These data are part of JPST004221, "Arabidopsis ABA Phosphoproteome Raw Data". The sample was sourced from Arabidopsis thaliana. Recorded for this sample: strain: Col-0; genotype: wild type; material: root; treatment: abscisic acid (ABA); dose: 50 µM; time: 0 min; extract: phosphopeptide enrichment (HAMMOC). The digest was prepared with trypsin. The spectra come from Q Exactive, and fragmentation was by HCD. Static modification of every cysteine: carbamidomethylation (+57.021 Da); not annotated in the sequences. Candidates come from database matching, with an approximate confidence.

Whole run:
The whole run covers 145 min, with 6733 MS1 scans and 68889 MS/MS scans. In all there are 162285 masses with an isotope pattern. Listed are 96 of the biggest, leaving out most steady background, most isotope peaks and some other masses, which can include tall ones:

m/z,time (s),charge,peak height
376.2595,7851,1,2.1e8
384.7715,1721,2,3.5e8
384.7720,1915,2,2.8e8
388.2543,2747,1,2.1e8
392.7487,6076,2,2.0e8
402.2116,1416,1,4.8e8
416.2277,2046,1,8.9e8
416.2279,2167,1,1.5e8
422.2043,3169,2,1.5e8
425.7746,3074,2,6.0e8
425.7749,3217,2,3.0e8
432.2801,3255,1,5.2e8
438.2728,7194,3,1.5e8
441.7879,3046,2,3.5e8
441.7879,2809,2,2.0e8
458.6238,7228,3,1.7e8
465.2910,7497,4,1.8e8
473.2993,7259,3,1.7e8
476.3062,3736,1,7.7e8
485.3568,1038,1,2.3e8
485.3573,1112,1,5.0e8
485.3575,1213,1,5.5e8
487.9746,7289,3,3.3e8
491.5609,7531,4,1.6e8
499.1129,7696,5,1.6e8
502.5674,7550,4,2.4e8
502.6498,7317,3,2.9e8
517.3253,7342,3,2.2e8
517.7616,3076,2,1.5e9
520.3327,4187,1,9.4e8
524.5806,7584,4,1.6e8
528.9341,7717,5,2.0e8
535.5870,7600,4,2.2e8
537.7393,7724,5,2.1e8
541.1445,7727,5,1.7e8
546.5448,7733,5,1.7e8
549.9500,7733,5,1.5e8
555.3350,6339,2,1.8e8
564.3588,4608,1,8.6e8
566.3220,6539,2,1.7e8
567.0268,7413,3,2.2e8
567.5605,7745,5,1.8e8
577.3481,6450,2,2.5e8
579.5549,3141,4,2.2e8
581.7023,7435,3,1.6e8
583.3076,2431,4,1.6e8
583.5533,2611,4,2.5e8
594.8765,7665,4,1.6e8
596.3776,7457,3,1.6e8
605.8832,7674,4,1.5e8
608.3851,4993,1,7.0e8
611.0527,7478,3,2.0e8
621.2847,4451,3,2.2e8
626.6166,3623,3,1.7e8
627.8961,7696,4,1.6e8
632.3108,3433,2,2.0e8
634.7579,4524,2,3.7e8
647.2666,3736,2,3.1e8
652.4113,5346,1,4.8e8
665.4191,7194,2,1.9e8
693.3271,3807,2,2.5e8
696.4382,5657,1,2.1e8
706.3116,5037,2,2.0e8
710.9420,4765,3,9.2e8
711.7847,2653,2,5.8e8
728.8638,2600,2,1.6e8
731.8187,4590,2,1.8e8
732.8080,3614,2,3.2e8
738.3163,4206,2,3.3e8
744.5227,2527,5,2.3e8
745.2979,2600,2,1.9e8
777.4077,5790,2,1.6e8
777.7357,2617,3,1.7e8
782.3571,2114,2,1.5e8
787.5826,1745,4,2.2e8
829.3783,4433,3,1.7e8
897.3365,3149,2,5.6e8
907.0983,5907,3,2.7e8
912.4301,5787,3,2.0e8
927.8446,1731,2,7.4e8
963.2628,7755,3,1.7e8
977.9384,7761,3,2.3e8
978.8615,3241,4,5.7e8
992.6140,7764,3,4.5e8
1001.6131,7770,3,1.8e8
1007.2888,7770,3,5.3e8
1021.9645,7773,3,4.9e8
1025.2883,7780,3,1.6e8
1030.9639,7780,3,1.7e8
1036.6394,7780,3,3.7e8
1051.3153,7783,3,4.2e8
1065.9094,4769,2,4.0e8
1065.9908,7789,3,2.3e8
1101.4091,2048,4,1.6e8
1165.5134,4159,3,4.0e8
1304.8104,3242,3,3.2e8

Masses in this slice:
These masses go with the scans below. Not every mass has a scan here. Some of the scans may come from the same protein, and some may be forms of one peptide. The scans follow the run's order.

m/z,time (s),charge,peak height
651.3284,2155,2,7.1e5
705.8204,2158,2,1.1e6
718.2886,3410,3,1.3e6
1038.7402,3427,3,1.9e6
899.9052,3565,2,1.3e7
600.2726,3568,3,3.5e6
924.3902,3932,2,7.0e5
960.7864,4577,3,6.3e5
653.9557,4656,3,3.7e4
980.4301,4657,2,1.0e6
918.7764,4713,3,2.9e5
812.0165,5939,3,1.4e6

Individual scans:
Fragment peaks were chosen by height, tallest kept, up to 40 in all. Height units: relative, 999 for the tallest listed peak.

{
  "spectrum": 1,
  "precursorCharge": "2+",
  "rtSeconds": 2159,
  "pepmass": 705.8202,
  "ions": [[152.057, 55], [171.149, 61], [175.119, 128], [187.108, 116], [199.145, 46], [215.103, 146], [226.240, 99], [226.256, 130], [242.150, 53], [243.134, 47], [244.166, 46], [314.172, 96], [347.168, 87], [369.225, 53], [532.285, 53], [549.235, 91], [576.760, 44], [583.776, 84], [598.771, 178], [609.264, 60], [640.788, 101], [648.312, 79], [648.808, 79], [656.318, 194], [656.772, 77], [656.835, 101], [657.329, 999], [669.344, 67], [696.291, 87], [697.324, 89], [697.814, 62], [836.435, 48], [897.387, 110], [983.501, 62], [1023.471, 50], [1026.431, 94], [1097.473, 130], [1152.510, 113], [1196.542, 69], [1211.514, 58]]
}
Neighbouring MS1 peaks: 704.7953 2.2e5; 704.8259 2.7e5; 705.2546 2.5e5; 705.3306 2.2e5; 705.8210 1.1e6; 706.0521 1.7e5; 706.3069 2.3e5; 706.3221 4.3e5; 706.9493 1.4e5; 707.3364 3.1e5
Marked peaks:
* 175.12 = y1
* 347.17 = y3
* 609.26 = y5
* 897.39 = y7
* 1026.43 = y8
* 1097.47 = y9
* 549.24 = y9^2
* 1196.54 = y10
* 598.77 = y10^2
* 648.31 = y11^2
* 215.10 = b2
* 314.17 = b3
* 187.11 = a2
* 648.81 = y11^2 M+1
Leading candidate: DVVAECKFDGDR (99%)

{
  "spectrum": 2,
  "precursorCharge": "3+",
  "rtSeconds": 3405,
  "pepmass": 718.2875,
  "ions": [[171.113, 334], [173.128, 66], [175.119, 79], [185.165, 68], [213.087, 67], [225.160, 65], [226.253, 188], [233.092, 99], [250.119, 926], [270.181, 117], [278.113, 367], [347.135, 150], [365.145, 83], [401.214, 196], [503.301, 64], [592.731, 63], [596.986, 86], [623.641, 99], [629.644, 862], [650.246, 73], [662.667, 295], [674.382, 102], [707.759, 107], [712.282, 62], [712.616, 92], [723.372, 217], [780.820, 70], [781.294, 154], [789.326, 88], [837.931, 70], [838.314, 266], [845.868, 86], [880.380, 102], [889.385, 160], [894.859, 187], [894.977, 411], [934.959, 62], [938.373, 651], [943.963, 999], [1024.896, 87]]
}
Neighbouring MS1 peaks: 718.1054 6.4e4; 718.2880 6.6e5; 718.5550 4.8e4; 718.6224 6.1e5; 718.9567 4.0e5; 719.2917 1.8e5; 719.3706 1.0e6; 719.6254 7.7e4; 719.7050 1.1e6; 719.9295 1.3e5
Marked peaks:
* 175.12 = y1
* 401.21 = y3
* 592.73 = y11^2
* 650.25 = y12^2
* 707.76 = y13^2
* 781.29 = y14^2
* 838.31 = y15^2
* 894.86 = y16^2
* 938.37 = y17^2
* 278.11 = b2
* 365.15 = b3
* 789.33 = y15-H3PO4^2
* 845.87 = y16-H3PO4^2
* 889.39 = y17-H3PO4^2
* 347.14 = b3-H2O
* 250.12 = a2
* 712.28 = precursor-H2O^3
* 712.62 = precursor-NH3^3
Leading candidate: NYSLNFDDGGDGKDSS(+79.97)PER (75%); NYSLNFDDGGDGKDS(+79.97)SPER (20%)
The site of the modification is ambiguous.

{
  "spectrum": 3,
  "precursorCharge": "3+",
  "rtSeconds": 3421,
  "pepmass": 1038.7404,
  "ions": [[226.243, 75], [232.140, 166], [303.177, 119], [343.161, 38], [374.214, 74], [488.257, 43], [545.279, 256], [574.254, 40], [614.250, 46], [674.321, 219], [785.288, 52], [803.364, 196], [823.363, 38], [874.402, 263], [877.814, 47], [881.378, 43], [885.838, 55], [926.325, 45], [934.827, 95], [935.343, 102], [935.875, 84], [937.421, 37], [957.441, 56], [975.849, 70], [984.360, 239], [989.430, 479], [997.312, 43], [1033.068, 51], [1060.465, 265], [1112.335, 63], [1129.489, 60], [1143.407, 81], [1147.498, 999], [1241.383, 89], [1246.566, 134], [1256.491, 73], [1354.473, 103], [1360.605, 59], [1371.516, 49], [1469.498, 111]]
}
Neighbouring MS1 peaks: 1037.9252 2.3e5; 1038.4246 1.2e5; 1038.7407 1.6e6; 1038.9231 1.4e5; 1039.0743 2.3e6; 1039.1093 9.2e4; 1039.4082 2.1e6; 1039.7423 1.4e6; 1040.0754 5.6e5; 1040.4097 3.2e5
Marked peaks:
* 232.14 = y2
* 303.18 = y3
* 374.21 = y4
* 488.26 = y5
* 545.28 = y6
* 674.32 = y7
* 803.36 = y8
* 874.40 = y9
* 989.43 = y10
* 1060.47 = y11
* 1147.50 = y12
* 574.25 = y12^2
* 1246.57 = y13
* 1360.61 = y14
* 823.36 = y17^2
* 937.42 = y19^2
* 343.16 = b4
* 997.31 = b9
* 1112.34 = b10
* 1241.38 = b11
* 1354.47 = b12
* 1469.50 = b13
* 1129.49 = y12-H2O
* 785.29 = b8-H3PO4
* 1143.41 = b11-H3PO4
* 1256.49 = b12-H3PO4
* 1371.52 = b13-H3PO4
* 1033.07 = precursor-NH3^3
Leading candidate: IGGDES(+79.97)DENDELDGNNNVSADAEEGNAAGR (99%)

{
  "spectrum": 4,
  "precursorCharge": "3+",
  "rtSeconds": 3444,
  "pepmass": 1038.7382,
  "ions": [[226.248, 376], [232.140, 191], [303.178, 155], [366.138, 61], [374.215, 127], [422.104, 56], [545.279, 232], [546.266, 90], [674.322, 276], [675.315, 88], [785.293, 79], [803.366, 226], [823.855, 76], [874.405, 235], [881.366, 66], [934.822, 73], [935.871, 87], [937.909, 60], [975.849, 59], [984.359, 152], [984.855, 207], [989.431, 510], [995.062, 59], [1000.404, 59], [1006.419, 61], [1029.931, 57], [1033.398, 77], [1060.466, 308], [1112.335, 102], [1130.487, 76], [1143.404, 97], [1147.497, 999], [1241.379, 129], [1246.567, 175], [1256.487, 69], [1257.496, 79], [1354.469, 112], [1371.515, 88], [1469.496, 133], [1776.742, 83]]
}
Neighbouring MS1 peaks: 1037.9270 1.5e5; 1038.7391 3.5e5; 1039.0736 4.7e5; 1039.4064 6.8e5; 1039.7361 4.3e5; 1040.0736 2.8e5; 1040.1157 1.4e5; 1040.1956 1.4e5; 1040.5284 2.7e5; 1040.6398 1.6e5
The same precursor as scan 3 and at about the same time. The peaks in common include that scan's y6, y7, y8, y9, y10, y11, y12 and y13.
Marked peaks:
* 232.14 = y2
* 303.18 = y3
* 374.22 = y4
* 545.28 = y6
* 674.32 = y7
* 803.37 = y8
* 874.41 = y9
* 989.43 = y10
* 1060.47 = y11
* 1147.50 = y12
* 1246.57 = y13
* 1112.34 = b10
* 1241.38 = b11
* 1354.47 = b12
* 1469.50 = b13
* 785.29 = b8-H3PO4
* 1143.40 = b11-H3PO4
* 1256.49 = b12-H3PO4
* 1371.52 = b13-H3PO4
* 1257.50 = b12-H3PO4 M+1
Leading candidate: IGGDES(+79.97)DENDELDGNNNVSADAEEGNAAGR (99%)

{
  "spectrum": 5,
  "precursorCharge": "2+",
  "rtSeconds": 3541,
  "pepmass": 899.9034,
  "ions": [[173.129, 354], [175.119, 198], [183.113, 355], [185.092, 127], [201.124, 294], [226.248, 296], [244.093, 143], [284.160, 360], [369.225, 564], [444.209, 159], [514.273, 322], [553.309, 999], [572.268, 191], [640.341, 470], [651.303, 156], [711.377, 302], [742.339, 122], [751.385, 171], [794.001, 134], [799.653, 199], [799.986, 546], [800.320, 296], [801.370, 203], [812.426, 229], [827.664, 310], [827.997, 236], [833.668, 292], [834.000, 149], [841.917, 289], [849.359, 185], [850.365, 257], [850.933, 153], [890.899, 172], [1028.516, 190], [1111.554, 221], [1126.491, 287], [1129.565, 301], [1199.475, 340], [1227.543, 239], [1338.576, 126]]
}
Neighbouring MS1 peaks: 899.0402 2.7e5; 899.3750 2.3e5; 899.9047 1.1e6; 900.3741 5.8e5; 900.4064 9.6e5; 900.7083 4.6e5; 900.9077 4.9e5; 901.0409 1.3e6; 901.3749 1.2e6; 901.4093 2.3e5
Marked peaks:
* 175.12 = y1
* 369.23 = y3
* 553.31 = y5
* 640.34 = y6
* 711.38 = y7
* 812.43 = y8
* 1126.49 = y10
* 1227.54 = y11
* 742.34 = y13^2
* 201.12 = b2
* 444.21 = b4
* 572.27 = b5
* 1028.52 = y10-H3PO4
* 1129.57 = y11-H3PO4
* 1338.58 = y12-NH3
* 183.11 = b2-H2O
* 173.13 = a2
* 890.90 = precursor-H2O^2
* 185.09 = internal SP
* 244.09 = internal DQ
Leading candidate: SLDQQTS(+79.97)FTASPSPPR (98%)

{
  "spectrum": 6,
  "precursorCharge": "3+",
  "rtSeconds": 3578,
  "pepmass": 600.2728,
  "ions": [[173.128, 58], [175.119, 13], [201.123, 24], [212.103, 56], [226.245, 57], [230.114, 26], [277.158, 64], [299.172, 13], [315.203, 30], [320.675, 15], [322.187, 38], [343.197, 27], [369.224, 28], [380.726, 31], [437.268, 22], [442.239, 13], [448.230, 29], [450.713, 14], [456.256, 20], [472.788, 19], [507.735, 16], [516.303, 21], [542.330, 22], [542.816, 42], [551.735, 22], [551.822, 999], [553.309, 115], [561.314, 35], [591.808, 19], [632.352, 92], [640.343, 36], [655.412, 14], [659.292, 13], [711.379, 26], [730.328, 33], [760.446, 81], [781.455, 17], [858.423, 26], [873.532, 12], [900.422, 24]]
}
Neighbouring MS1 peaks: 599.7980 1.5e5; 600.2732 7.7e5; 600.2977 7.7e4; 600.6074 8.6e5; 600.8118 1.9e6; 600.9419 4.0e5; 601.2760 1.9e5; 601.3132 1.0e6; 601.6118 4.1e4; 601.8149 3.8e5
Marked peaks:
* 175.12 = y1
* 369.22 = y3
* 456.26 = y4
* 553.31 = y5
* 277.16 = y5^2
* 640.34 = y6
* 320.68 = y6^2
* 711.38 = y7
* 201.12 = b2
* 173.13 = a2
Leading candidate: SLDQQTS(+79.97)FTASPSPPR (45%); SLDQQTSFT(+79.97)ASPSPPR (20%); SLDQQT(+79.97)SFTASPSPPR (20%); none of these (15%)
The site of the modification is ambiguous.

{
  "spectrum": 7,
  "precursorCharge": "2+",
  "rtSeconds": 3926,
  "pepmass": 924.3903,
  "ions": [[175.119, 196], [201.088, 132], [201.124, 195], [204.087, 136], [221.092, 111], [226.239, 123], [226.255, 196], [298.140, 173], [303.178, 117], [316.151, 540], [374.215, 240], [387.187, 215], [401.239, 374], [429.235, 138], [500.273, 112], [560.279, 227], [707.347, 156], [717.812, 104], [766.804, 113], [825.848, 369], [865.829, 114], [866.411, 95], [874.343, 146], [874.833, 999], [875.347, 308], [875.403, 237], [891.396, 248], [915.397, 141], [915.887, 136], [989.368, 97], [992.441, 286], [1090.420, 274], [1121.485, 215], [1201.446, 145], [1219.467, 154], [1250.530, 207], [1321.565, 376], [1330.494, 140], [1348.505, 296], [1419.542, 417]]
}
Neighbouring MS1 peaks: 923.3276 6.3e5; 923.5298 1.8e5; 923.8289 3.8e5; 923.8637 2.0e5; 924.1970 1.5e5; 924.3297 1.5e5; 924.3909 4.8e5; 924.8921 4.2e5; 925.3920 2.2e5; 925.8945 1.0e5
Marked peaks:
* 175.12 = y1
* 303.18 = y2
* 374.22 = y3
* 560.28 = y5
* 707.35 = y6
* 874.34 = y7
* 989.37 = y8
* 1090.42 = y9
* 1219.47 = y10
* 1348.51 = y11
* 1419.54 = y12
* 201.12 = b2
* 316.15 = b3
* 429.24 = b4
* 500.27 = b5
* 891.40 = y8-H3PO4
* 992.44 = y9-H3PO4
* 1121.49 = y10-H3PO4
* 1201.45 = y10-H2O
* 1250.53 = y11-H3PO4
* 1330.49 = y11-H2O
* 1321.57 = y12-H3PO4
* 298.14 = b3-H2O
* 401.24 = a4
* 875.40 = precursor-H3PO4^2
* 201.09 = internal AE
* 387.19 = internal SDIA
Leading candidate: LSDIAEETDS(+79.97)FGEAQR (99%)

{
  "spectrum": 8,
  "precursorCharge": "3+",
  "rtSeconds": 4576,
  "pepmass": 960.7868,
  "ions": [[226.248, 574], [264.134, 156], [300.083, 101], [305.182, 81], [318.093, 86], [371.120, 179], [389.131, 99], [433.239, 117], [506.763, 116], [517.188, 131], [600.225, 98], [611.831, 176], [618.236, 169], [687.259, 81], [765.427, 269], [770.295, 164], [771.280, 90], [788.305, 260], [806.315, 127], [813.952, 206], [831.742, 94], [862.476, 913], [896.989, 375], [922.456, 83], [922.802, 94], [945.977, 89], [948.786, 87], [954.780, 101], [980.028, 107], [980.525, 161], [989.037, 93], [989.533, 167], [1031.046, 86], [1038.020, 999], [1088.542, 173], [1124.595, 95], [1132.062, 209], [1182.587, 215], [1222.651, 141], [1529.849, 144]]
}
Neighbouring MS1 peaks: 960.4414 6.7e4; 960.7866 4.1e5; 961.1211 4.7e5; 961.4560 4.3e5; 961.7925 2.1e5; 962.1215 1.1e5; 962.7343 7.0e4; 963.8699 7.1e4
Marked peaks:
* 305.18 = y3
* 433.24 = y5
* 506.76 = y12^2
* 1222.65 = y14
* 611.83 = y14^2
* 1529.85 = y17
* 765.43 = y17^2
* 813.95 = y18^2
* 862.48 = y19^2
* 945.98 = y20^2
* 1038.02 = y22^2
* 1088.54 = y23^2
* 1132.06 = y24^2
* 1182.59 = y25^2
* 318.09 = b3
* 389.13 = b4
* 517.19 = b5
* 618.24 = b6
* 806.32 = b8
* 896.99 = y20-H3PO4^2
* 989.04 = y22-H3PO4^2
* 300.08 = b3-H2O
* 371.12 = b4-H2O
* 600.23 = b6-H2O
* 687.26 = b7-H2O
* 788.31 = b8-H2O
* 954.78 = precursor-H2O^3
* 989.53 = y22-H3PO4^2 M+1
Leading candidate: DDSAQTSTPSS(+79.97)PPPPLPIHAGGSAVGATGK (90%)

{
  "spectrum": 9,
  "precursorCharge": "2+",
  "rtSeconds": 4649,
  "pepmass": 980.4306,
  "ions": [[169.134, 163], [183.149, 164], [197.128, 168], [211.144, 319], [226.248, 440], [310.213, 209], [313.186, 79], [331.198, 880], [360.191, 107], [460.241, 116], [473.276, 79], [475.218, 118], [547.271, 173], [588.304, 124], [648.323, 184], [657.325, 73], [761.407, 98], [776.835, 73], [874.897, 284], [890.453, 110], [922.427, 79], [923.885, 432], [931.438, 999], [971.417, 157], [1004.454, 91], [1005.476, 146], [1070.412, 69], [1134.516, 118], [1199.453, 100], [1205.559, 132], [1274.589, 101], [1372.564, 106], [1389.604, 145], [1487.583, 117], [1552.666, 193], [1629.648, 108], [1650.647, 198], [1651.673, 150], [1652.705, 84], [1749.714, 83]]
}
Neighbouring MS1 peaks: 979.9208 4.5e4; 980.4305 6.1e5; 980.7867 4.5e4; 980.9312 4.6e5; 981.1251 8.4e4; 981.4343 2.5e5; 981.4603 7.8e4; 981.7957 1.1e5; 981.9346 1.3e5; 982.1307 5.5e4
Marked peaks:
* 331.20 = y3
* 460.24 = y4
* 547.27 = y5
* 648.32 = y6
* 761.41 = y7
* 890.45 = y8
* 1005.48 = y9
* 1134.52 = y10
* 1205.56 = y11
* 1372.56 = y12
* 1487.58 = y13
* 1650.65 = y14
* 1749.71 = y15
* 923.89 = y16^2
* 211.14 = b2
* 310.21 = b3
* 473.28 = b4
* 588.30 = b5
* 1070.41 = b9
* 1199.45 = b10
* 1629.65 = b14
* 313.19 = y3-H2O
* 1274.59 = y12-H3PO4
* 1389.60 = y13-H3PO4
* 1552.67 = y14-H3PO4
* 776.84 = y14-H3PO4^2
* 874.90 = y16-H3PO4^2
* 657.33 = b6-H3PO4
* 183.15 = a2
* 931.44 = precursor-H3PO4^2
* 971.42 = precursor-H2O^2
* 169.13 = internal PV-CO
* 197.13 = internal PV
* 360.19 = internal PVY
* 475.22 = internal PVYD
Leading candidate: IPVYDS(+79.97)AEDELTSEPSK (99%)

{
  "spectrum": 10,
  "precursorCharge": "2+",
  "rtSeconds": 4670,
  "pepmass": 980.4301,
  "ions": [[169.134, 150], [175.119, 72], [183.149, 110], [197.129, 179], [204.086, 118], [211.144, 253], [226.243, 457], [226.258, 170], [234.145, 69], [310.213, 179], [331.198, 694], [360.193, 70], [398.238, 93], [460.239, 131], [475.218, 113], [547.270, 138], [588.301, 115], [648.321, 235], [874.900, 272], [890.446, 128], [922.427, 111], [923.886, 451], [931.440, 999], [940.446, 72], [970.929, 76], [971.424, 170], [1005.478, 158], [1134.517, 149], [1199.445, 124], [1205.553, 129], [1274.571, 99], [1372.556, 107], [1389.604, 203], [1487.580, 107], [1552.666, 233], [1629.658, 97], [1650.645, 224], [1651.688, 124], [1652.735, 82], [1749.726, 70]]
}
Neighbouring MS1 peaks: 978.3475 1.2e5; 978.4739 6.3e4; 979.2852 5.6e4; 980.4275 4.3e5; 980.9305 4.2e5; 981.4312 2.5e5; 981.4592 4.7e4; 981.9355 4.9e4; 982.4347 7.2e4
The same precursor as scan 9 and at about the same time. Recurring here: that scan's y9, y10, y11, y12, y13, y14, y15 and y16^2.
Marked peaks:
* 234.15 = y2
* 331.20 = y3
* 460.24 = y4
* 547.27 = y5
* 648.32 = y6
* 890.45 = y8
* 1005.48 = y9
* 1134.52 = y10
* 1205.55 = y11
* 1372.56 = y12
* 1487.58 = y13
* 1650.65 = y14
* 1749.73 = y15
* 923.89 = y16^2
* 211.14 = b2
* 310.21 = b3
* 588.30 = b5
* 1199.45 = b10
* 1629.66 = b14
* 1274.57 = y12-H3PO4
* 1389.60 = y13-H3PO4
* 1552.67 = y14-H3PO4
* 874.90 = y16-H3PO4^2
* 183.15 = a2
* 931.44 = precursor-H3PO4^2
* 971.42 = precursor-H2O^2
* 169.13 = internal PV-CO
* 197.13 = internal PV
* 360.19 = internal PVY
* 475.22 = internal PVYD
Leading candidate: IPVYDS(+79.97)AEDELTSEPSK (99%)

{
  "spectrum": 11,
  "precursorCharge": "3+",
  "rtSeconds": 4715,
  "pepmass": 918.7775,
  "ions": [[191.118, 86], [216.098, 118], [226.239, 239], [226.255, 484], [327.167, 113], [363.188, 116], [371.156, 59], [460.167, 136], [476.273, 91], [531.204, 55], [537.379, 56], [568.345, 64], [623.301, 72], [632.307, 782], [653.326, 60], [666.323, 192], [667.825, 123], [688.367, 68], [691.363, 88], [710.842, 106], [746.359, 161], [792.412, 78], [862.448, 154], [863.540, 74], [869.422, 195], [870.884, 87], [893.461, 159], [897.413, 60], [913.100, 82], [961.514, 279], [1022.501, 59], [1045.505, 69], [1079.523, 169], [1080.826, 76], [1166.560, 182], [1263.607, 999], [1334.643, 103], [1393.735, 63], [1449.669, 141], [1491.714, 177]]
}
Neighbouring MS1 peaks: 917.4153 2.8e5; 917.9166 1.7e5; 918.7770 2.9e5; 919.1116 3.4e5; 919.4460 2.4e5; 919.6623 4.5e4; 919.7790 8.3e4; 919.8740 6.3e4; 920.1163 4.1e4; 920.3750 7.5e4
Marked peaks:
* 363.19 = y3
* 476.27 = y4
* 691.36 = y6
* 792.41 = y7
* 893.46 = y8
* 1022.50 = y9
* 1079.52 = y10
* 1166.56 = y11
* 1263.61 = y12
* 632.31 = y12^2
* 1334.64 = y13
* 667.83 = y13^2
* 1449.67 = y14
* 897.41 = y17^2
* 666.32 = b6
* 862.45 = b8
* 961.51 = b9
* 653.33 = b12^2
* 710.84 = b13^2
* 1491.71 = b14
* 746.36 = b14^2
* 623.30 = y12-H2O^2
* 327.17 = b4-H3PO4
* 568.35 = b6-H3PO4
* 863.54 = b9-H3PO4
* 1393.74 = b14-H3PO4
* 913.10 = precursor-NH3^3
* 216.10 = internal SQ
* 371.16 = internal DAPS
* 460.17 = internal SQED
Leading candidate: AS(+79.97)SVKIPVVSQEDAPSGETTSQLSEK (55%); ASS(+79.97)VKIPVVSQEDAPSGETTSQLSEK (40%)
The site of the modification is ambiguous.

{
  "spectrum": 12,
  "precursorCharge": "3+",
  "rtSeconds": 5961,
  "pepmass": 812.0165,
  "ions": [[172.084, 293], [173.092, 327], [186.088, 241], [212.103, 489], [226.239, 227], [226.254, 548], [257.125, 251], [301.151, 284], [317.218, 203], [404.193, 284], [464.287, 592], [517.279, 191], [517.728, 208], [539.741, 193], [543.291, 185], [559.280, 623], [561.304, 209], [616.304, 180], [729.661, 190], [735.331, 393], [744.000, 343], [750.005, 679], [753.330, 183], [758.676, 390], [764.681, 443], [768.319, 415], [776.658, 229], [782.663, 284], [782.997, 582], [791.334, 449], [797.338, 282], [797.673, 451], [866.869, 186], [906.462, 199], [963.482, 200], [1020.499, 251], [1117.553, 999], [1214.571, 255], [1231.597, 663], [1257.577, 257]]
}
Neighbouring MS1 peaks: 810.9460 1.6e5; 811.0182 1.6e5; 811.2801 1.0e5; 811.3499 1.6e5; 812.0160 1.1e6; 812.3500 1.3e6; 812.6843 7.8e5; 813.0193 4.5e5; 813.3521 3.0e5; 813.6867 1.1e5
Marked peaks:
* 797.34 = y7
* 212.10 = b3^2
* 906.46 = b7
Leading candidate: M(+15.99)KFQILEKAY(+79.97)ECVDPATS(+79.97)K (30%); VSPFQM(+15.99)CSSAEGSLGESDSMRR (10%); M(+15.99)KFQILEKAYECVDPAT(+79.97)S(+79.97)K (5%); M(+15.99)KFQILEKAY(+79.97)ECVDPAT(+79.97)SK (5%); none of these (50%)

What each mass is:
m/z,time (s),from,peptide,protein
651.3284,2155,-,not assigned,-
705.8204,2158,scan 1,DVVAECKFDGDR,LIG4
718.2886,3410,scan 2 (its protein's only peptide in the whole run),NYSLNFDDGGDGKDSS(+79.97)PER (site uncertain),Stress induced protein (Q8GYN8) (rests on one peptide)
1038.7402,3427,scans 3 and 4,IGGDES(+79.97)DENDELDGNNNVSADAEEGNAAGR,LIG4
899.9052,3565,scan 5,SLDQQTS(+79.97)FTASPSPPR,MLO12
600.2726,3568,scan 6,SLDQQTS(+79.97)FTASPSPPR (site uncertain),MLO12
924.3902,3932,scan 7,LSDIAEETDS(+79.97)FGEAQR,LIG4
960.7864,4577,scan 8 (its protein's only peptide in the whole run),DDSAQTSTPSS(+79.97)PPPPLPIHAGGSAVGATGK,MRS2-4 (rests on one peptide)
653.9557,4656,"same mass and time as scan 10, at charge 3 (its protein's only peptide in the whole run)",IPVYDS(+79.97)AEDELTSEPSK,ASHH1 (rests on one peptide)
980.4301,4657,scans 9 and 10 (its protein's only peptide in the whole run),IPVYDS(+79.97)AEDELTSEPSK,ASHH1 (rests on one peptide)
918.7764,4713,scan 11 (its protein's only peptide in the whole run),AS(+79.97)SVKIPVVSQEDAPSGETTSQLSEK (site uncertain),AATP2 (rests on one peptide)
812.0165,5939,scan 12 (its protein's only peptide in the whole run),M(+15.99)KFQILEKAY(+79.97)ECVDPATS(+79.97)K (only a guess),"hypothetical protein (A0A7G2FJ39), if the peptide is right (rests on one peptide)"

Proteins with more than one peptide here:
- Scans 1, 3, 4 and 7: 3 peptides of DNA ligase 4 (LIG4, Q9LL84). These scans cover residues 247-258, 1005-1020 and 1053-1082 of its 1219 residues.